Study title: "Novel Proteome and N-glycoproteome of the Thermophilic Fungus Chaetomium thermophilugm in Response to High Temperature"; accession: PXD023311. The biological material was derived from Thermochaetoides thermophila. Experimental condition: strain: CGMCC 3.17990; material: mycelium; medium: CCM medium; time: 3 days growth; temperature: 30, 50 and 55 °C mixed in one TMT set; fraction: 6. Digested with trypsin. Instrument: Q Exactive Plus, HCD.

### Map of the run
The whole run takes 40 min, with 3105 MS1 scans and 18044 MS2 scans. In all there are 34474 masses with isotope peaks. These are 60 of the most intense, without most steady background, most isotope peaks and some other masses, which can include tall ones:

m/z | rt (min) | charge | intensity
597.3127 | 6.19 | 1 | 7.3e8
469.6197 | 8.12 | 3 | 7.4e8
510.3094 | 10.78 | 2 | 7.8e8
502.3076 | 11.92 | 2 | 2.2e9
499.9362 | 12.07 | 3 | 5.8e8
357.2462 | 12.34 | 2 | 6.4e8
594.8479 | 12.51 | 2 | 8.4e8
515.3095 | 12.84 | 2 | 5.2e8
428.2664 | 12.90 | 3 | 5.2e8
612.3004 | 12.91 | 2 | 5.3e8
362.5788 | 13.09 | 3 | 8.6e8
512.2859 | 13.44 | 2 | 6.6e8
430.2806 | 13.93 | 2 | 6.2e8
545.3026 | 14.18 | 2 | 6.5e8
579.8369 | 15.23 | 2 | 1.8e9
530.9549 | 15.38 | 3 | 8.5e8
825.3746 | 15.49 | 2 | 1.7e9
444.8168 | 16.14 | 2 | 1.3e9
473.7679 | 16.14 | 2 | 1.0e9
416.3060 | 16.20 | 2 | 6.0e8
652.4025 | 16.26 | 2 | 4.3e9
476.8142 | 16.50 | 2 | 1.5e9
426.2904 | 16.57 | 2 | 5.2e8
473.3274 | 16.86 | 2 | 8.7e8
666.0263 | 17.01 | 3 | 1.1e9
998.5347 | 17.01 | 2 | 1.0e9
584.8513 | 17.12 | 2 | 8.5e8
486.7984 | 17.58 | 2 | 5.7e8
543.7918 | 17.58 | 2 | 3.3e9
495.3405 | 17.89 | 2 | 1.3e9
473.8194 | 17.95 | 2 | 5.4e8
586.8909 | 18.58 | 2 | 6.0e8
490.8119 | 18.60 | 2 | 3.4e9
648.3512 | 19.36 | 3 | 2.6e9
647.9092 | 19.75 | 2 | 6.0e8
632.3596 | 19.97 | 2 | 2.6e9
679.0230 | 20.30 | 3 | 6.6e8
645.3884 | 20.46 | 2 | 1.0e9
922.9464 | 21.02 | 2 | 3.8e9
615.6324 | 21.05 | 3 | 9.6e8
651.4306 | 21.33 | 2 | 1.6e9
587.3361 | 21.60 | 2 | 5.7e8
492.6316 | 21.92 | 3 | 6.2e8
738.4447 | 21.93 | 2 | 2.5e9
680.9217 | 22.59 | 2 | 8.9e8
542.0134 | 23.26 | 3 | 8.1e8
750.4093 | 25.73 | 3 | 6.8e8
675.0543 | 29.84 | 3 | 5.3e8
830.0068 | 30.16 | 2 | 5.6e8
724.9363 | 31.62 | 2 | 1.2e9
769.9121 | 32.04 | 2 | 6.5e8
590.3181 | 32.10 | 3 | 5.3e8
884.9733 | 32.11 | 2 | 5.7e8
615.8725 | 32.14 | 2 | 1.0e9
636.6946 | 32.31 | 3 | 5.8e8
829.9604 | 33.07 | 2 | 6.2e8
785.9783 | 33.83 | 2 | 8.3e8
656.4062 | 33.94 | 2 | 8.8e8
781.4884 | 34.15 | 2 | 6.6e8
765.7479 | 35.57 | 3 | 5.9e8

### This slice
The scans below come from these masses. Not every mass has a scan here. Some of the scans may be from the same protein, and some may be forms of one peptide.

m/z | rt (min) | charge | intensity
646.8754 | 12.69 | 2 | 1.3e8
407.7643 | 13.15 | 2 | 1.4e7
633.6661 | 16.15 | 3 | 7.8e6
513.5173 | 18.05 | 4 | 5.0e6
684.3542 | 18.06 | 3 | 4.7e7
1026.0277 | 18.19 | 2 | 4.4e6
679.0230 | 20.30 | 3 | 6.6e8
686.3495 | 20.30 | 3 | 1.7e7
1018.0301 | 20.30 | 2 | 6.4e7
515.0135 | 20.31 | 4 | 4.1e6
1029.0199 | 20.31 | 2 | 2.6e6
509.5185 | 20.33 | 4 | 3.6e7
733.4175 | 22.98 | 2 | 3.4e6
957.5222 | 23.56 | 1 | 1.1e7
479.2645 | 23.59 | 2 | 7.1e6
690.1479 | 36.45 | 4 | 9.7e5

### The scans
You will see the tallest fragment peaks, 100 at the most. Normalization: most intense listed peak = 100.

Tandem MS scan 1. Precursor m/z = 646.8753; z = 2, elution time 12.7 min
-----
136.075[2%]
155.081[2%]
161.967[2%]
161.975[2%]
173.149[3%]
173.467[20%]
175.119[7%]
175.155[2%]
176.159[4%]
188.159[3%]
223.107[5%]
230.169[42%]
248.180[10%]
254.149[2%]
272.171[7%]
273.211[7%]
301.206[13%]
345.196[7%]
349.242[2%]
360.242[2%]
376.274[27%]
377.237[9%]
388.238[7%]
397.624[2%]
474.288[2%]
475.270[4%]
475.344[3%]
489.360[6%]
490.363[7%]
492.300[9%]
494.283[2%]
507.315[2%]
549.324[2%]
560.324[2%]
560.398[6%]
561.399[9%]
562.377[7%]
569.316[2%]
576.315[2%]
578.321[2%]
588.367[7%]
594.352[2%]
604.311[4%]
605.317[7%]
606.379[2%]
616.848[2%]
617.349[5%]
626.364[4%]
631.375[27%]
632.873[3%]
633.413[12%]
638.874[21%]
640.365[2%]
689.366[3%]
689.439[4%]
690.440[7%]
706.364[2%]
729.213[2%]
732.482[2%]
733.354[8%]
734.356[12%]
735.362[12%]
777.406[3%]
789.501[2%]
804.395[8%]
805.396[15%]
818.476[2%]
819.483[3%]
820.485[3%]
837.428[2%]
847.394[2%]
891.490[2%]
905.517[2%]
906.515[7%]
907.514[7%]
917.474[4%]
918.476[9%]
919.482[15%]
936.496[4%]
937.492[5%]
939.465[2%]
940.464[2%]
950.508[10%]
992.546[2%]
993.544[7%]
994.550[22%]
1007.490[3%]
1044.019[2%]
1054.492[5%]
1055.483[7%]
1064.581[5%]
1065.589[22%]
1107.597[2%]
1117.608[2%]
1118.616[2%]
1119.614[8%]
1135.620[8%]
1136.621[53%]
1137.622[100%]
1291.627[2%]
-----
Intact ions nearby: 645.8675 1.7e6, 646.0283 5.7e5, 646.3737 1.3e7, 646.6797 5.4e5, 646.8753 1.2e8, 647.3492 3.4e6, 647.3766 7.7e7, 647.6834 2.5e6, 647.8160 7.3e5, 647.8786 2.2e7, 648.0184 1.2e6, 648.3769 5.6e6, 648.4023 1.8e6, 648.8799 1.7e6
Peptide matches:
1. [TMT6plex]-ASSEEALK[TMT6plex]	0.90
From: Uncharacterized protein (CTHT_0012320, G0S147, Chaetomium thermophilum)
Peak labels:
m/z 230.17: cleaved tag
m/z 273.21: a1
m/z 301.21: b1
m/z 360.24: a2
m/z 376.27: y1
m/z 388.24: b2
m/z 475.27: b3
m/z 489.36: y2
m/z 560.40: y3
m/z 576.32: a4
m/z 604.31: b4
m/z 689.44: y4
m/z 733.35: b5
m/z 804.40: b6
m/z 818.48: y5
m/z 905.52: y6
m/z 917.47: b7
m/z 992.55: y7

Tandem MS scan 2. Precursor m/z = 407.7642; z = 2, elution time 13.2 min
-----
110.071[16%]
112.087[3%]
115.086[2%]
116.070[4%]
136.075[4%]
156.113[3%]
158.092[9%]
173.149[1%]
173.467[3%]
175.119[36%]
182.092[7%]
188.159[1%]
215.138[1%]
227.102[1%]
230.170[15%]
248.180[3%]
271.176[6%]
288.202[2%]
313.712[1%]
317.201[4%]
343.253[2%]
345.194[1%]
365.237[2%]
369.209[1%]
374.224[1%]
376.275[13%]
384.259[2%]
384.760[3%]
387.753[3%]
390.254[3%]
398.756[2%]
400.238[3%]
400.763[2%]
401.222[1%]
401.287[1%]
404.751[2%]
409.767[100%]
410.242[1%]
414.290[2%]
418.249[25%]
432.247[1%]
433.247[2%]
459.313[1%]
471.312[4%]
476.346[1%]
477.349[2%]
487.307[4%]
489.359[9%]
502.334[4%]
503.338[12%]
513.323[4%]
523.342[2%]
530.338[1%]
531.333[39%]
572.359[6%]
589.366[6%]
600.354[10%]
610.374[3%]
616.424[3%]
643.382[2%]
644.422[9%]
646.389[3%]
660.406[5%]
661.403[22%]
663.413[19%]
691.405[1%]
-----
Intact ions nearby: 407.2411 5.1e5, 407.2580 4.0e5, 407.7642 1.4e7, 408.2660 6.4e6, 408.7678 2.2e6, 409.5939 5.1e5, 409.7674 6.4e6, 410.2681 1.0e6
Peptide matches: unidentified

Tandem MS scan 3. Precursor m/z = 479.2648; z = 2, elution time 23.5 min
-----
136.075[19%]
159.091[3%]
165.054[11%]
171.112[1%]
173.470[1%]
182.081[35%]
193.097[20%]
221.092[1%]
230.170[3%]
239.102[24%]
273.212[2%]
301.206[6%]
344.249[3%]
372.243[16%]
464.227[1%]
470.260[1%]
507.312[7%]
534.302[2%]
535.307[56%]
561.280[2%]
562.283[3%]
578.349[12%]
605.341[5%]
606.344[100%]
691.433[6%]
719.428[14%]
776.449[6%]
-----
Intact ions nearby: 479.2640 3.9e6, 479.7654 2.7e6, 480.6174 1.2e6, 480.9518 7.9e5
Peptide matches:
1. [TMT6plex]-AAYAIGY	0.99
From: Glutathione S-transferase-like protein (CTHT_0066360, G0SGH6, Chaetomium thermophilum)
Peak labels:
m/z 136.08: imm. Y
m/z 171.11: IG internal
m/z 182.08: y1
m/z 221.09: y2-H2O
m/z 230.17: cleaved tag
m/z 239.10: y2
m/z 273.21: a1
m/z 301.21: b1
m/z 344.25: a2
m/z 372.24: b2
m/z 470.26: prec-H2O++
m/z 507.31: a3
m/z 535.31: b3
m/z 578.35: a4
m/z 606.34: b4
m/z 691.43: a5
m/z 719.43: b5
m/z 776.45: b6

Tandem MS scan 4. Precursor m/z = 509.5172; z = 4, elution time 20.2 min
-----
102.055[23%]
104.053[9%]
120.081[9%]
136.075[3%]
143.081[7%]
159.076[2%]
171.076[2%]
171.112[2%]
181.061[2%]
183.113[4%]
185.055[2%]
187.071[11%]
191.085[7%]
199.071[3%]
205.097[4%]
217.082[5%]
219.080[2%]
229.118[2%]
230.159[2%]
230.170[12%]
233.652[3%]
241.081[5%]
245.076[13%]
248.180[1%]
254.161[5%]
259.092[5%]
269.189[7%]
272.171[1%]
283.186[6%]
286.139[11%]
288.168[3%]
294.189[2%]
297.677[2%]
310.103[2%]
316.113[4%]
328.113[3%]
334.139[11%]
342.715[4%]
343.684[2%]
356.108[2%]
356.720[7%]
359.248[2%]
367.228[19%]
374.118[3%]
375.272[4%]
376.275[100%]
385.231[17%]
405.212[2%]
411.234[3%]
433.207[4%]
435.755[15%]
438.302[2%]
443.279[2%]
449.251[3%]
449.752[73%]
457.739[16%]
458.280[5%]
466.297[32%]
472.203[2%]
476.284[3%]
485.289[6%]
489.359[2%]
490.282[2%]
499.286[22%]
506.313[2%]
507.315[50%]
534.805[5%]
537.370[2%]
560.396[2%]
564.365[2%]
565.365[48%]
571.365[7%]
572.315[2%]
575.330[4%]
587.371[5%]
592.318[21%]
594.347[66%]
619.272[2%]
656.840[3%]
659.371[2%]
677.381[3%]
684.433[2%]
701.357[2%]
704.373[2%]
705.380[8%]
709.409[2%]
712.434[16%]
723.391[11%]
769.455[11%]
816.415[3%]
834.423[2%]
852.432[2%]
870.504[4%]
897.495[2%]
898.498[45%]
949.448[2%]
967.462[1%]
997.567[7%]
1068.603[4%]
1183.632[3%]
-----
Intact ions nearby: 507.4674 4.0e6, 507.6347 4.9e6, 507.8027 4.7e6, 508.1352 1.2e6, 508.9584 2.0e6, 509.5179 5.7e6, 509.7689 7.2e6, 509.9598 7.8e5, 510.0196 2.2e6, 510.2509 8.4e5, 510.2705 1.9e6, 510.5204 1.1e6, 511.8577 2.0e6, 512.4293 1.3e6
Peptide matches:
1. [TMT6plex]-HVVFGEVADEESMK[TMT6plex]	0.99
From: Peptidyl-prolyl cis-trans isomerase (CTHT_0055370, G0SBZ8, Chaetomium thermophilum)
Peak labels:
m/z 102.06: imm. E
m/z 104.05: imm. M
m/z 120.08: imm. F
m/z 159.08: GE-CO internal
m/z 171.11: VA internal
m/z 187.07: GE internal
m/z 191.09: SM-CO internal
m/z 199.07: ES-H2O internal
m/z 205.10: FG internal
m/z 217.08: ES internal
m/z 219.08: SM internal
m/z 229.12: EV internal
m/z 230.17: cleaved tag
m/z 233.65: b2++
m/z 241.08: EE-H2O internal
m/z 245.08: DE internal
m/z 254.16: y2++
m/z 259.09: EE internal
m/z 283.19: b3++
m/z 286.14: GEV internal
m/z 297.68: y3++
m/z 316.11: ADE internal
m/z 334.14: FGE internal
m/z 356.11: DEE-H2O internal
m/z 356.72: b4++
m/z 359.25: y1-NH3
m/z 367.23: b1
m/z 374.12: DEE internal
m/z 376.28: y1
m/z 385.23: b5++
m/z 433.21: VFGE internal
m/z 438.30: a2
m/z 449.75: b6++
m/z 466.30: b2
m/z 499.29: b7++
m/z 507.32: y2
m/z 534.81: b8++
m/z 537.37: a3
m/z 565.37: b3
m/z 592.32: b9++
m/z 594.35: y3
m/z 656.84: b10++
m/z 705.38: y4-H2O
m/z 712.43: b4
m/z 723.39: y4
m/z 769.46: b5
m/z 834.42: y5-H2O
m/z 852.43: y5
m/z 870.50: a6
m/z 898.50: b6
m/z 949.45: y6-H2O
m/z 967.46: y6
m/z 997.57: b7
m/z 1068.60: b8
m/z 1183.63: b9

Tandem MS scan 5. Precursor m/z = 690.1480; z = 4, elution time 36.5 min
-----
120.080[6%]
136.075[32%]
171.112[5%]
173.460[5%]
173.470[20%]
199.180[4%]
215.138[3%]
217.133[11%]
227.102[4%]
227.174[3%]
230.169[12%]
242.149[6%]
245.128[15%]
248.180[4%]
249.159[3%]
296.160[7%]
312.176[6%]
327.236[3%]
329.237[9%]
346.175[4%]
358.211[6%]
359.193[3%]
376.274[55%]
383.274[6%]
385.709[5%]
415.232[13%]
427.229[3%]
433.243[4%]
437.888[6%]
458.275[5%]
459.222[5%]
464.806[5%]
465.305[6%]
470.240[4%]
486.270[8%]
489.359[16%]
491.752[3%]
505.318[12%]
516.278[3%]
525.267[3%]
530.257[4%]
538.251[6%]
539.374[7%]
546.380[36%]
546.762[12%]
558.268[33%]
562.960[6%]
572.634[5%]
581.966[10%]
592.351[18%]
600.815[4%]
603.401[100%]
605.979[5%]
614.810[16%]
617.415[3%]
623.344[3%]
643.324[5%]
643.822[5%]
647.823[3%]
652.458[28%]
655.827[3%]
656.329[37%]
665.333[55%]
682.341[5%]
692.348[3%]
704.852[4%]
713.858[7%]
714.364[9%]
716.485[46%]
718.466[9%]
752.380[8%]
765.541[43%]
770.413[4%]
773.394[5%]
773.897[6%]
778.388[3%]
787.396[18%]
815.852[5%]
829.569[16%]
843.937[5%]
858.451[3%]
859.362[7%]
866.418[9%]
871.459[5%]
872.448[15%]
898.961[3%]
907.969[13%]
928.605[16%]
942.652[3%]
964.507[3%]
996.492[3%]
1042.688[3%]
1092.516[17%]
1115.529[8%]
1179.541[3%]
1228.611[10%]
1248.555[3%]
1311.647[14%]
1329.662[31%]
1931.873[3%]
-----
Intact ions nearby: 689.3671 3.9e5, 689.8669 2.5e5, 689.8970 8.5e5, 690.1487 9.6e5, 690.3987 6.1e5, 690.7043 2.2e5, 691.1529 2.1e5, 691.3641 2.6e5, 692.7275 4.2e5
Peptide matches:
1. [TMT6plex]-AHANFTEN[Deamidated]LTPFLGALLIGGLK[TMT6plex] isolated at M+1	0.90
From: Glutathione S-transferase-like protein (CTHT_0066360, G0SGH6, Chaetomium thermophilum)
Peak labels:
m/z 120.08: imm. F
m/z 171.11: LG internal
m/z 199.18: LL-CO internal
m/z 215.14: LT internal
m/z 217.13: PF-CO internal
m/z 227.17: LL internal
m/z 230.17: cleaved tag
m/z 242.15: LGA internal
m/z 245.13: PF internal
m/z 312.18: b4++
m/z 346.18: TPF internal
m/z 358.21: PFL internal
m/z 376.27: y1
m/z 385.71: b5++
m/z 415.23: PFLG internal
m/z 427.23: b6-H2O++
m/z 486.27: PFLGA internal
m/z 489.36: y2
m/z 491.75: b7-H2O++
m/z 546.38: y3
m/z 558.27: b8++
m/z 603.40: y4
m/z 614.81: b9++
m/z 623.34: b4
m/z 656.33: b10-H2O++
m/z 665.33: b10++
m/z 704.85: b11-H2O++
m/z 713.86: b11++
m/z 714.36: b11++ M+1
m/z 716.49: y5
m/z 770.41: b5
m/z 778.39: b12-H2O++
m/z 787.40: b12++
m/z 829.57: y6
m/z 843.94: b13++
m/z 871.46: b6
m/z 872.45: b14++
m/z 898.96: b15-H2O++
m/z 907.97: b15++
m/z 942.65: y7
m/z 964.51: b16++
m/z 1115.53: b8
m/z 1228.61: b9
m/z 1311.65: b10-H2O
m/z 1329.66: b10

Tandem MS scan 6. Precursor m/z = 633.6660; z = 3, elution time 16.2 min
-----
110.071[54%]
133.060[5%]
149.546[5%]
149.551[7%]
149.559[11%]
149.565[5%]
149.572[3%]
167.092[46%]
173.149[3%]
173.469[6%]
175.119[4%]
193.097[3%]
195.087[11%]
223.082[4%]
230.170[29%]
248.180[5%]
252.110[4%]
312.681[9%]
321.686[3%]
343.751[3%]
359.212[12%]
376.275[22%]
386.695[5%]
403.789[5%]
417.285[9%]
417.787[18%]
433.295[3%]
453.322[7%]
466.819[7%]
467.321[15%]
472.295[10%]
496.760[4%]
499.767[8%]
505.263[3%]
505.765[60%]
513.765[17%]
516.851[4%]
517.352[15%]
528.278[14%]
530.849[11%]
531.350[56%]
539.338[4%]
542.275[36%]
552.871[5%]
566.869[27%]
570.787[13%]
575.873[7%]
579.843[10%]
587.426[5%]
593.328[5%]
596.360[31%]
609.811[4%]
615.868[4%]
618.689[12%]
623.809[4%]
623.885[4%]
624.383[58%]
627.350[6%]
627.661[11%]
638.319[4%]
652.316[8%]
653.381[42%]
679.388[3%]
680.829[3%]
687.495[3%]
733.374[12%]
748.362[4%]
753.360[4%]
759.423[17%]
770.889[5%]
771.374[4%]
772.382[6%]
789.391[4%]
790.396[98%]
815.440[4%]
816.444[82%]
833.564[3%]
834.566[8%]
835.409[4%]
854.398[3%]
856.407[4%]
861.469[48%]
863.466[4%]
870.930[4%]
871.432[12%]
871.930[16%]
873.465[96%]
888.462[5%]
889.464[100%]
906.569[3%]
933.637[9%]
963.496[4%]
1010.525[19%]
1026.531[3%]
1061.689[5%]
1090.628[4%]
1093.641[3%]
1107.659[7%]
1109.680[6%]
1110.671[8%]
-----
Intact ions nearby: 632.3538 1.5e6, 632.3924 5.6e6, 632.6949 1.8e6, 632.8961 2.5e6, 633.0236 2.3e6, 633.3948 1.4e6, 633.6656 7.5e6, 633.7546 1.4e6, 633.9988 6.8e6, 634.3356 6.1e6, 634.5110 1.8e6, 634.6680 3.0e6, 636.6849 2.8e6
Peptide matches:
1. [TMT6plex]-ELC[Carbamidomethyl]TGVH[Carbamidomethyl]GYGYK[TMT6plex]	0.50
From: Peptidyl-prolyl cis-trans isomerase (CTHT_0055370, G0SBZ8, Chaetomium thermophilum), if the peptide is right
Peak labels:
m/z 110.07: imm. H
m/z 230.17: cleaved tag
m/z 252.11: H[Carbamidomethyl]G internal
m/z 359.21: b1
m/z 376.28: y1
m/z 472.30: b2
m/z 505.77: y6++
m/z 539.34: y2
m/z 542.28: b7++
m/z 570.79: b8++
m/z 596.36: y3
m/z 627.66: prec-H2O+++
m/z 652.32: b9++
m/z 680.83: b10++
m/z 733.37: b4
m/z 753.36: b11-H2O++
m/z 759.42: y4
m/z 770.89: y11++
m/z 772.38: b5-H2O
m/z 790.40: b5
m/z 816.44: y5
m/z 861.47: a6
m/z 889.46: b6
m/z 1010.53: y6

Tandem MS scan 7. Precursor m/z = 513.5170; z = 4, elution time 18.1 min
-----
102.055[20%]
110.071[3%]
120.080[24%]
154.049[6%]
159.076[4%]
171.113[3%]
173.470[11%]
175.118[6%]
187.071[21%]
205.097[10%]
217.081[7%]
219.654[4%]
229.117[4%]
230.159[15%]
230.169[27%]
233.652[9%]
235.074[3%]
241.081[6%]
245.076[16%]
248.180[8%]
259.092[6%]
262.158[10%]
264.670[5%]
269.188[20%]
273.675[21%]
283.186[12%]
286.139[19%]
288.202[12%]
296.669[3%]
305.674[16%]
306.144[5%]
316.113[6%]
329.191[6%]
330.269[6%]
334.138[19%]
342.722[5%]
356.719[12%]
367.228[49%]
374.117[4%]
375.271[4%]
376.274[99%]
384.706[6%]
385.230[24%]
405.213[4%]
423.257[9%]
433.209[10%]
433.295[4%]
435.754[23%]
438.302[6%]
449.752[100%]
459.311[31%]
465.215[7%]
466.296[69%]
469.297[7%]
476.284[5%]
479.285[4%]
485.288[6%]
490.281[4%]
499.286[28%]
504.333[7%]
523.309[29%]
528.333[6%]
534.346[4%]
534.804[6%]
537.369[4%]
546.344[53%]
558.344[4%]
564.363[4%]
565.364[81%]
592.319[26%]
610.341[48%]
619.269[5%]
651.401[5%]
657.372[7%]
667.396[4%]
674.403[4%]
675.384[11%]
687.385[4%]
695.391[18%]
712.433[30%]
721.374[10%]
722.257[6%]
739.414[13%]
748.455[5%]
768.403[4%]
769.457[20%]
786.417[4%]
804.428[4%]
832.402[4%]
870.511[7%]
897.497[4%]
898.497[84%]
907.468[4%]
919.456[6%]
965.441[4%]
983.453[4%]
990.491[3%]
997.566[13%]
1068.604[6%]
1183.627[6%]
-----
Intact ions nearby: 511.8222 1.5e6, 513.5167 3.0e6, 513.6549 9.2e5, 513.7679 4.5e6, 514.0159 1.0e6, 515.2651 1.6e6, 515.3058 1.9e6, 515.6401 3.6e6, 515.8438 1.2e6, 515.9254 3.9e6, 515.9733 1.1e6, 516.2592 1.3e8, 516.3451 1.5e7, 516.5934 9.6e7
Relative to scan 4, this peptide measures about 16.00 Da heavier. Shared peaks include that scan's b6++, b7, b7++, b8, b8++, b9, b9++ and y1. Moved by the same mass, divided by the ion's charge: scan 4's y2 to 523.31, y2++ to 262.16, y3 to 610.34, y3++ to 305.67, y6 to 983.45.
Peptide matches:
1. [TMT6plex]-HVVFGEVADEESM[Oxidation]K[TMT6plex]	0.99
From: Peptidyl-prolyl cis-trans isomerase (CTHT_0055370, G0SBZ8, Chaetomium thermophilum)
Peak labels:
m/z 102.06: imm. E
m/z 110.07: imm. H
m/z 120.08: imm. F
m/z 159.08: GE-CO internal
m/z 171.11: VA internal
m/z 187.07: GE internal
m/z 205.10: FG internal
m/z 217.08: ES internal
m/z 229.12: EV internal
m/z 230.16: y2-CH4SO++
m/z 230.17: cleaved tag
m/z 233.65: b2++
m/z 235.07: SM[Oxidation] internal
m/z 241.08: EE-H2O internal
m/z 245.08: DE internal
m/z 259.09: EE internal
m/z 262.16: y2++
m/z 273.68: y3-CH4SO++
m/z 283.19: b3++
m/z 286.14: GEV internal
m/z 296.67: y3-H2O++
m/z 305.67: y3++
m/z 316.11: ADE internal
m/z 334.14: FGE internal
m/z 356.72: b4++
m/z 367.23: b1
m/z 374.12: DEE internal
m/z 376.27: y1
m/z 385.23: b5++
m/z 433.21: VFGE internal
m/z 438.30: a2
m/z 449.75: b6++
m/z 459.31: y2-CH4SO
m/z 466.30: b2
m/z 490.28: b7-H2O++
m/z 499.29: b7++
m/z 523.31: y2
m/z 534.80: b8++
m/z 537.37: a3
m/z 546.34: y3-CH4SO
m/z 565.36: b3
m/z 592.32: b9++
m/z 610.34: y3
m/z 675.38: y4-CH4SO
m/z 712.43: b4
m/z 721.37: y4-H2O
m/z 769.46: b5
m/z 804.43: y5-CH4SO
m/z 898.50: b6
m/z 919.46: y6-CH4SO
m/z 965.44: y6-H2O
m/z 983.45: y6
m/z 990.49: y7-CH4SO
m/z 997.57: b7
m/z 1068.60: b8
m/z 1183.63: b9

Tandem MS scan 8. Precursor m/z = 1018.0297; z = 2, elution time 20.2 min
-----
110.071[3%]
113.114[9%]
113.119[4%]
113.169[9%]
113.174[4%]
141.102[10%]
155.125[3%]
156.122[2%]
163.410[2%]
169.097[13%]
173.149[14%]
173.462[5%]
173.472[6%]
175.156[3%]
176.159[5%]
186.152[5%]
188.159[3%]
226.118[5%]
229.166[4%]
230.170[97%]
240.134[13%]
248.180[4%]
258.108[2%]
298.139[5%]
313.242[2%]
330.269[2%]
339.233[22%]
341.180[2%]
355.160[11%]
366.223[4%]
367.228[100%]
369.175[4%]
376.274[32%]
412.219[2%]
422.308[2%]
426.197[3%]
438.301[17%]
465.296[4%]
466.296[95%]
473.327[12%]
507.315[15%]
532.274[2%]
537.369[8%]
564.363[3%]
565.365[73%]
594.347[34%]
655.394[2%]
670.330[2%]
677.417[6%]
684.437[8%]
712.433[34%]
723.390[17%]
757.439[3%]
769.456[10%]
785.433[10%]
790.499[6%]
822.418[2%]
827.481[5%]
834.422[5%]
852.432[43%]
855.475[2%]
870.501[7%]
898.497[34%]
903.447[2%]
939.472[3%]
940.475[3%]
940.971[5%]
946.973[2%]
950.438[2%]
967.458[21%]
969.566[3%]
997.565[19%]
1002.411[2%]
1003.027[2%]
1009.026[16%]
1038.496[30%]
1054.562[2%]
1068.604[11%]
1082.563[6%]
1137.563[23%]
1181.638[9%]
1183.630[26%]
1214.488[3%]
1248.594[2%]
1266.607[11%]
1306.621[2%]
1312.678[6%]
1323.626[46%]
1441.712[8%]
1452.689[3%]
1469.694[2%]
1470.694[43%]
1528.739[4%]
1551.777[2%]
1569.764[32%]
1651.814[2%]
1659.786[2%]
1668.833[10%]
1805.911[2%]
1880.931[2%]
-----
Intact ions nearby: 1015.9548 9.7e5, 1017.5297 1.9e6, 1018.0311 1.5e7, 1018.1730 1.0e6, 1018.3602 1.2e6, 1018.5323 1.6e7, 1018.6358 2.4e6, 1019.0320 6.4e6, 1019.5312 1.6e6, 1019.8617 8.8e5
Same neutral mass as scan 4, in a different charge state and at about the same time. The peaks in common include that scan's b8, b9, y1, y2, y3, y4, y5 and y6.
Peptide matches:
1. [TMT6plex]-HVVFGEVADEESMK[TMT6plex]	0.99
From: Peptidyl-prolyl cis-trans isomerase (CTHT_0055370, G0SBZ8, Chaetomium thermophilum)
Peak labels:
m/z 110.07: imm. H
m/z 230.17: cleaved tag
m/z 339.23: a1
m/z 367.23: b1
m/z 376.27: y1
m/z 438.30: a2
m/z 466.30: b2
m/z 507.32: y2
m/z 537.37: a3
m/z 565.37: b3
m/z 594.35: y3
m/z 684.44: a4
m/z 712.43: b4
m/z 723.39: y4
m/z 769.46: b5
m/z 834.42: y5-H2O
m/z 852.43: y5
m/z 870.50: a6
m/z 898.50: b6
m/z 950.44: y6-NH3
m/z 967.46: y6
m/z 969.57: a7
m/z 997.57: b7
m/z 1009.03: prec-H2O++
m/z 1038.50: y7
m/z 1068.60: b8
m/z 1137.56: y8
m/z 1183.63: b9
m/z 1248.59: y9-H2O
m/z 1266.61: y9
m/z 1312.68: b10
m/z 1323.63: y10
m/z 1441.71: b11
m/z 1452.69: y11-H2O
m/z 1470.69: y11
m/z 1528.74: b12
m/z 1569.76: y12
m/z 1651.81: y13-NH3
m/z 1659.79: b13
m/z 1668.83: y13

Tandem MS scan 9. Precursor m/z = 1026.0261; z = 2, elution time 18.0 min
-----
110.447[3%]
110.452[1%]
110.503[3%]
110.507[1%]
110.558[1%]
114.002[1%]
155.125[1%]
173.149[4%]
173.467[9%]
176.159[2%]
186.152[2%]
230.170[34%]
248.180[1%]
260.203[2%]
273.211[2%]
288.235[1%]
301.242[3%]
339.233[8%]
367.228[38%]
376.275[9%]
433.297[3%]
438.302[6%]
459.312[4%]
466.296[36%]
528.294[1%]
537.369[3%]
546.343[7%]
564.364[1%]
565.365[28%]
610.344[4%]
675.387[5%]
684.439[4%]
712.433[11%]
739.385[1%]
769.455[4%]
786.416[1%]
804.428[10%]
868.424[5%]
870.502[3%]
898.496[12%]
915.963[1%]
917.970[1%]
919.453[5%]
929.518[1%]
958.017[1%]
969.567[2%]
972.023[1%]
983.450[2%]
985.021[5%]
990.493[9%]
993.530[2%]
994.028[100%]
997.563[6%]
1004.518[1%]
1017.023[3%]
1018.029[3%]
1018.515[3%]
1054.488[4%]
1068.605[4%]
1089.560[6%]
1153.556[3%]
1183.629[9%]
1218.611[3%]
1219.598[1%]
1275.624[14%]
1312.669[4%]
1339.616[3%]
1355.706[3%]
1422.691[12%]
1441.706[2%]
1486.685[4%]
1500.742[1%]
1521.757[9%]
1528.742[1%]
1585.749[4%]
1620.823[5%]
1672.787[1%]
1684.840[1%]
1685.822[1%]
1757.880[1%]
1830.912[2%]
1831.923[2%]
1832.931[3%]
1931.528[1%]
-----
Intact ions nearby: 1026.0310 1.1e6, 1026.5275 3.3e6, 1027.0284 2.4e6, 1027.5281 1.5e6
Same neutral mass as scan 7, in a different charge state and at about the same time. Shared peaks include that scan's b5, b6, b7, b8, b9, y1, y3 and y6.
Peptide matches:
1. [TMT6plex]-HVVFGEVADEESM[Oxidation]K[TMT6plex]	0.99
From: Peptidyl-prolyl cis-trans isomerase (CTHT_0055370, G0SBZ8, Chaetomium thermophilum)
Peak labels:
m/z 230.17: cleaved tag
m/z 339.23: a1
m/z 367.23: b1
m/z 376.28: y1
m/z 438.30: a2
m/z 459.31: y2-CH4SO
m/z 466.30: b2
m/z 537.37: a3
m/z 546.34: y3-CH4SO
m/z 565.37: b3
m/z 610.34: y3
m/z 675.39: y4-CH4SO
m/z 684.44: a4
m/z 712.43: b4
m/z 739.39: y4
m/z 769.46: b5
m/z 804.43: y5-CH4SO
m/z 868.42: y5
m/z 870.50: a6
m/z 898.50: b6
m/z 919.45: y6-CH4SO
m/z 969.57: a7
m/z 983.45: y6
m/z 990.49: y7-CH4SO
m/z 994.03: prec-CH4SO++
m/z 997.56: b7
m/z 1017.02: prec-H2O++
m/z 1054.49: y7
m/z 1068.61: b8
m/z 1089.56: y8-CH4SO
m/z 1153.56: y8
m/z 1183.63: b9
m/z 1275.62: y10-CH4SO
m/z 1312.67: b10
m/z 1339.62: y10
m/z 1422.69: y11-CH4SO
m/z 1441.71: b11
m/z 1486.69: y11
m/z 1500.74: a12
m/z 1521.76: y12-CH4SO
m/z 1528.74: b12
m/z 1585.75: y12
m/z 1620.82: y13-CH4SO

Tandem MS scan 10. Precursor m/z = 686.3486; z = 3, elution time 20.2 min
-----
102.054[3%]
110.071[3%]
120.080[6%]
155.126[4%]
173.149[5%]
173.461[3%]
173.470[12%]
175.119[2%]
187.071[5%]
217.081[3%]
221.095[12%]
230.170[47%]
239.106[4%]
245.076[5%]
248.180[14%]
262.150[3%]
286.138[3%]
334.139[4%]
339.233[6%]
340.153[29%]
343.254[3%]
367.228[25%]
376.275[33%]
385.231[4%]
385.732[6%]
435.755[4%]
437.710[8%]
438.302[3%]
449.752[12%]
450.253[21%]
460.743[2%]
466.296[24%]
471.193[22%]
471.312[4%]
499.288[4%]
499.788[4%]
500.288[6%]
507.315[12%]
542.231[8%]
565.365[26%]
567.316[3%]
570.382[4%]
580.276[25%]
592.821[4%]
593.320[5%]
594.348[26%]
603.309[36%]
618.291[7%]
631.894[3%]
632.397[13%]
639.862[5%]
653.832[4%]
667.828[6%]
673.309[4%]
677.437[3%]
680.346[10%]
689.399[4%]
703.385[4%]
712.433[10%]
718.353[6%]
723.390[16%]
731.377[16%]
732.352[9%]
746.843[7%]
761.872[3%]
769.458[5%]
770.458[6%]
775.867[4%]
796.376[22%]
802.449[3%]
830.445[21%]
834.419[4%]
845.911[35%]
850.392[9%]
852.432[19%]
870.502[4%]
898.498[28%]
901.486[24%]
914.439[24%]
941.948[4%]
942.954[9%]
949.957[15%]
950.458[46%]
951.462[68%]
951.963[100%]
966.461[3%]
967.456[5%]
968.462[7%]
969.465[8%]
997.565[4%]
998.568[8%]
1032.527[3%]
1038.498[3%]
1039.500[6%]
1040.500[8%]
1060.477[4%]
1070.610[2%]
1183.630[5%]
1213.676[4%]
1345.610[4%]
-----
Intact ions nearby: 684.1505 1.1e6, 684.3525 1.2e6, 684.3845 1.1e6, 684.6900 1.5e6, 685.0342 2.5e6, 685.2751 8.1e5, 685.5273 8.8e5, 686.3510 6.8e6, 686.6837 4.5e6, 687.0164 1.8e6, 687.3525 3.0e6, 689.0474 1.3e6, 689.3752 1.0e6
Relative to scan 8, this peptide measures about 21.98 Da heavier. Shared peaks include that scan's b5, b6, b7, b9, y1, y2, y3 and y4. Moved by the same mass: that scan's y7 to 1060.48, y10 to 1345.61.
Peptide matches:
1. [TMT6plex]-HVVFGEVADEESMK[TMT6plex] + a sodium ion in place of a proton (+21.982 Da) (site open)	0.90
From: Peptidyl-prolyl cis-trans isomerase (CTHT_0055370, G0SBZ8, Chaetomium thermophilum)
Peak labels:
m/z 102.05: imm. E
m/z 110.07: imm. H
m/z 120.08: imm. F
m/z 230.17: cleaved tag
m/z 286.14: GEV internal
m/z 334.14: FGE internal
m/z 339.23: a1
m/z 367.23: b1
m/z 376.28: y1
m/z 385.23: b5++
m/z 437.71: y5++
m/z 438.30: a2
m/z 449.75: b6++
m/z 466.30: b2
m/z 499.29: b7++
m/z 499.79: b7++ M+1
m/z 507.32: y2
m/z 565.37: b3
m/z 580.28: y8++
m/z 594.35: y3
m/z 667.83: b10++
m/z 673.31: y10++
m/z 680.35: prec-H2O+++
m/z 712.43: b4
m/z 723.39: y4
m/z 732.35: b11++
m/z 746.84: y11++
m/z 769.46: b5
m/z 775.87: b12++
m/z 796.38: y12++
m/z 845.91: y13++
m/z 870.50: a6
m/z 898.50: b6
m/z 997.57: b7
m/z 1060.48: y7
m/z 1183.63: b9
m/z 1345.61: y10

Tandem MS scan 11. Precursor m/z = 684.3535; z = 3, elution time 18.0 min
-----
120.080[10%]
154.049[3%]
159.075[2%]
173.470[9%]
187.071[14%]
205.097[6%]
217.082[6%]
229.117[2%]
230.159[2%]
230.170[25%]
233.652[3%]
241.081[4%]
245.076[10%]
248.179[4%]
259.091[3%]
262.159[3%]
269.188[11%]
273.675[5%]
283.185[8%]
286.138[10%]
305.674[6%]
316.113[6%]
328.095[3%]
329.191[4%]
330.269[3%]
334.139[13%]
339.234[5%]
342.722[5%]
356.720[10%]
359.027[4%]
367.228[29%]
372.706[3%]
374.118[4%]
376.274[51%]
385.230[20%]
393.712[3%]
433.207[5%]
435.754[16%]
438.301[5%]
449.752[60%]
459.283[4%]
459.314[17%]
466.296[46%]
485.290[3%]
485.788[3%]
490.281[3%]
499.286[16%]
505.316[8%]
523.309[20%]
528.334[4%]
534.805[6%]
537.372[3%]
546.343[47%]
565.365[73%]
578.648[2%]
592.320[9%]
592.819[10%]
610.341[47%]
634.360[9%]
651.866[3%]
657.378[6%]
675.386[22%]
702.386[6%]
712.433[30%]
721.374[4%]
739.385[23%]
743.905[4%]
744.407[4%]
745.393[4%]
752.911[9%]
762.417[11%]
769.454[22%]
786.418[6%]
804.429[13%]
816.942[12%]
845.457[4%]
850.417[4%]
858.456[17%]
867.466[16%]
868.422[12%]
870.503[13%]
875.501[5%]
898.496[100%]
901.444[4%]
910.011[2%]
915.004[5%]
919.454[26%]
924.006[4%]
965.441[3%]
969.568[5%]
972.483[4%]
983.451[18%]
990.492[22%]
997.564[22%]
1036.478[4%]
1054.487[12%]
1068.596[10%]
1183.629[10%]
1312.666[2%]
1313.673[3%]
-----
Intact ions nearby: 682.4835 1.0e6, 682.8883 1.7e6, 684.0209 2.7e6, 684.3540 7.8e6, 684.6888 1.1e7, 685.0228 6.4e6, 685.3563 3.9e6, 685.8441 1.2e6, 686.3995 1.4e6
Same neutral mass as scan 7, in a different charge state and at about the same time. Recurring here: scan 7's b9, b9++, y1, y2, y2++, y3, y3++ and y6.
Peptide matches:
1. [TMT6plex]-HVVFGEVADEESM[Oxidation]K[TMT6plex]	0.99
From: Peptidyl-prolyl cis-trans isomerase (CTHT_0055370, G0SBZ8, Chaetomium thermophilum)
Peak labels:
m/z 120.08: imm. F
m/z 159.08: GE-CO internal
m/z 187.07: GE internal
m/z 205.10: FG internal
m/z 217.08: ES internal
m/z 229.12: EV internal
m/z 230.16: y2-CH4SO++
m/z 230.17: cleaved tag
m/z 233.65: b2++
m/z 241.08: EE-H2O internal
m/z 245.08: DE internal
m/z 259.09: EE internal
m/z 262.16: y2++
m/z 273.68: y3-CH4SO++
m/z 283.19: b3++
m/z 286.14: GEV internal
m/z 305.67: y3++
m/z 316.11: ADE internal
m/z 334.14: FGE internal
m/z 339.23: a1
m/z 356.72: b4++
m/z 367.23: b1
m/z 374.12: DEE internal
m/z 376.27: y1
m/z 385.23: b5++
m/z 433.21: VFGE internal
m/z 438.30: a2
m/z 449.75: b6++
m/z 459.31: y2-CH4SO
m/z 466.30: b2
m/z 490.28: b7-H2O++
m/z 499.29: b7++
m/z 523.31: y2
m/z 534.81: b8++
m/z 537.37: a3
m/z 546.34: y3-CH4SO
m/z 565.37: b3
m/z 592.32: b9++
m/z 592.82: b9++ M+1
m/z 610.34: y3
m/z 675.39: y4-CH4SO
m/z 712.43: b4
m/z 721.37: y4-H2O
m/z 739.39: y4
m/z 769.45: b5
m/z 804.43: y5-CH4SO
m/z 850.42: y5-H2O
m/z 868.42: y5
m/z 870.50: a6
m/z 898.50: b6
m/z 919.45: y6-CH4SO
m/z 965.44: y6-H2O
m/z 969.57: a7
m/z 983.45: y6
m/z 990.49: y7-CH4SO
m/z 997.56: b7
m/z 1036.48: y7-H2O
m/z 1054.49: y7
m/z 1068.60: b8
m/z 1183.63: b9
m/z 1312.67: b10
m/z 1313.67: b10 M+1

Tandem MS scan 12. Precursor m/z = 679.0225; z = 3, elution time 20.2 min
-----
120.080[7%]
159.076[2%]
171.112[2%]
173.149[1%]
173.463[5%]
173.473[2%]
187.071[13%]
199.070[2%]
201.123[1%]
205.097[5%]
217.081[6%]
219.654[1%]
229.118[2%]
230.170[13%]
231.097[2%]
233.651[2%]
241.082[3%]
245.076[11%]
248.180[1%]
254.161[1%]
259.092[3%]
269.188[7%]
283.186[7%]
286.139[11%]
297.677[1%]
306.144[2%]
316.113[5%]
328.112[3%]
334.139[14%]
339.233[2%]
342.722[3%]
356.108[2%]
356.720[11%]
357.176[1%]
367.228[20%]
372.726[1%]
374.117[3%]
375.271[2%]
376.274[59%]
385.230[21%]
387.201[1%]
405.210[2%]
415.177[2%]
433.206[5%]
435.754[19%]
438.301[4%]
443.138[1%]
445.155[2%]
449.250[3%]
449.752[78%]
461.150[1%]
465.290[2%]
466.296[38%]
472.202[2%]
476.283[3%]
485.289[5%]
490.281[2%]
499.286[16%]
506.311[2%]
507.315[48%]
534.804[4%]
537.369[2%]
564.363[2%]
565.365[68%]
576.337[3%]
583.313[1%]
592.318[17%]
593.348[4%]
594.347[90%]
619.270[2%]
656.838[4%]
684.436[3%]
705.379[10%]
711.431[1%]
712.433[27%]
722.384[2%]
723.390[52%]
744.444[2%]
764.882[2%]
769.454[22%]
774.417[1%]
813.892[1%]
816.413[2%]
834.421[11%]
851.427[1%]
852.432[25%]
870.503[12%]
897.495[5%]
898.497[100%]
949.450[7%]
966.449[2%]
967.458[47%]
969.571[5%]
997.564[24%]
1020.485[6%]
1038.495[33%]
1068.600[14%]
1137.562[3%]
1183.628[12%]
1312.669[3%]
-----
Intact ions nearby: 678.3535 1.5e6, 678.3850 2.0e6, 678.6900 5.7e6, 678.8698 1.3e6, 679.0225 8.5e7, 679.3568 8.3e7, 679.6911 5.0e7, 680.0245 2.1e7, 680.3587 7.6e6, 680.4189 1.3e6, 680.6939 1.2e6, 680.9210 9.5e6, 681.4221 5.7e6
The same neutral mass as scan 8, in a different charge state and at about the same time. Shared peaks include scan 8's y1, y2, y3, y4, y5, y6, y7 and y8.
Peptide matches:
1. [TMT6plex]-HVVFGEVADEESMK[TMT6plex]	0.99
From: Peptidyl-prolyl cis-trans isomerase (CTHT_0055370, G0SBZ8, Chaetomium thermophilum)
Peak labels:
m/z 120.08: imm. F
m/z 159.08: GE-CO internal
m/z 171.11: VA internal
m/z 187.07: GE internal
m/z 199.07: ES-H2O internal
m/z 201.12: EV-CO internal
m/z 205.10: FG internal
m/z 217.08: ES internal
m/z 229.12: EV internal
m/z 230.17: cleaved tag
m/z 231.10: EE-CO internal
m/z 233.65: b2++
m/z 241.08: EE-H2O internal
m/z 245.08: DE internal
m/z 254.16: y2++
m/z 259.09: EE internal
m/z 283.19: b3++
m/z 286.14: GEV internal
m/z 297.68: y3++
m/z 316.11: ADE internal
m/z 334.14: FGE internal
m/z 339.23: a1
m/z 356.11: DEE-H2O internal
m/z 356.72: b4++
m/z 357.18: GEVA internal
m/z 367.23: b1
m/z 374.12: DEE internal
m/z 376.27: y1
m/z 385.23: b5++
m/z 433.21: VFGE internal
m/z 438.30: a2
m/z 445.16: ADEE internal
m/z 449.75: b6++
m/z 461.15: DEES internal
m/z 466.30: b2
m/z 499.29: b7++
m/z 507.32: y2
m/z 534.80: b8++
m/z 537.37: a3
m/z 565.37: b3
m/z 576.34: y3-H2O
m/z 583.31: b9-H2O++
m/z 592.32: b9++
m/z 594.35: y3
m/z 656.84: b10++
m/z 684.44: a4
m/z 705.38: y4-H2O
m/z 712.43: b4
m/z 723.39: y4
m/z 764.88: b12++
m/z 769.45: b5
m/z 834.42: y5-H2O
m/z 852.43: y5
m/z 870.50: a6
m/z 898.50: b6
m/z 949.45: y6-H2O
m/z 967.46: y6
m/z 969.57: a7
m/z 997.56: b7
m/z 1020.49: y7-H2O
m/z 1038.50: y7
m/z 1068.60: b8
m/z 1137.56: y8
m/z 1183.63: b9
m/z 1312.67: b10

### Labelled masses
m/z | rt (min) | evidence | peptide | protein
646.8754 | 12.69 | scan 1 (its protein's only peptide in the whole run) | [TMT6plex]-ASSEEALK[TMT6plex] | Uncharacterized protein (G0S147) (rests on one peptide)
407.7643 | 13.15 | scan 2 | unknown | -
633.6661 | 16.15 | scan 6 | [TMT6plex]-ELC[Carbamidomethyl]TGVH[Carbamidomethyl]GYGYK[TMT6plex] (only a guess) | Peptidyl-prolyl cis-trans isomerase (G0SBZ8), if the peptide is right
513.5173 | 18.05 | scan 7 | [TMT6plex]-HVVFGEVADEESM[Oxidation]K[TMT6plex] | Peptidyl-prolyl cis-trans isomerase (G0SBZ8)
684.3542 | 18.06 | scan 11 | [TMT6plex]-HVVFGEVADEESM[Oxidation]K[TMT6plex] | Peptidyl-prolyl cis-trans isomerase (G0SBZ8)
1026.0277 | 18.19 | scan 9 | [TMT6plex]-HVVFGEVADEESM[Oxidation]K[TMT6plex] | Peptidyl-prolyl cis-trans isomerase (G0SBZ8)
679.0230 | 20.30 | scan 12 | [TMT6plex]-HVVFGEVADEESMK[TMT6plex] | Peptidyl-prolyl cis-trans isomerase (G0SBZ8)
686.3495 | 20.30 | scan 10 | [TMT6plex]-HVVFGEVADEESMK[TMT6plex] and a sodium ion in place of a proton (+21.982 Da), position not fixed by the fragments | Peptidyl-prolyl cis-trans isomerase (G0SBZ8)
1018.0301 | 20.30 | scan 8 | [TMT6plex]-HVVFGEVADEESMK[TMT6plex] | Peptidyl-prolyl cis-trans isomerase (G0SBZ8)
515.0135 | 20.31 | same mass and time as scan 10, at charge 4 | [TMT6plex]-HVVFGEVADEESMK[TMT6plex], carrying a sodium ion in place of a proton (+21.982 Da) at an undetermined site | Peptidyl-prolyl cis-trans isomerase (G0SBZ8)
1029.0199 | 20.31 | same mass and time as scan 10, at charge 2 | [TMT6plex]-HVVFGEVADEESMK[TMT6plex] and a sodium ion in place of a proton (+21.982 Da), position not fixed by the fragments | Peptidyl-prolyl cis-trans isomerase (G0SBZ8)
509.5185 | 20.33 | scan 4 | [TMT6plex]-HVVFGEVADEESMK[TMT6plex] | Peptidyl-prolyl cis-trans isomerase (G0SBZ8)
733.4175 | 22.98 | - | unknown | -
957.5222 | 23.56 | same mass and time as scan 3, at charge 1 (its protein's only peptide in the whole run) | [TMT6plex]-AAYAIGY | Glutathione S-transferase-like protein (G0SGH6) (rests on one peptide)
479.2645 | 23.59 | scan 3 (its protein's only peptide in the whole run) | [TMT6plex]-AAYAIGY | Glutathione S-transferase-like protein (G0SGH6) (rests on one peptide)
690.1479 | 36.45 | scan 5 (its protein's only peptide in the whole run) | [TMT6plex]-AHANFTEN[Deamidated]LTPFLGALLIGGLK[TMT6plex] isolated at M+1 | Glutathione S-transferase-like protein (G0SGH6) (rests on one peptide)

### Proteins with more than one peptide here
- Scans 3 and 5: 2 peptides of Glutathione S-transferase-like protein (CTHT_0066360, G0SGH6, Chaetomium thermophilum). These scans cover residues 68-89 and 106-112 of its 149 residues.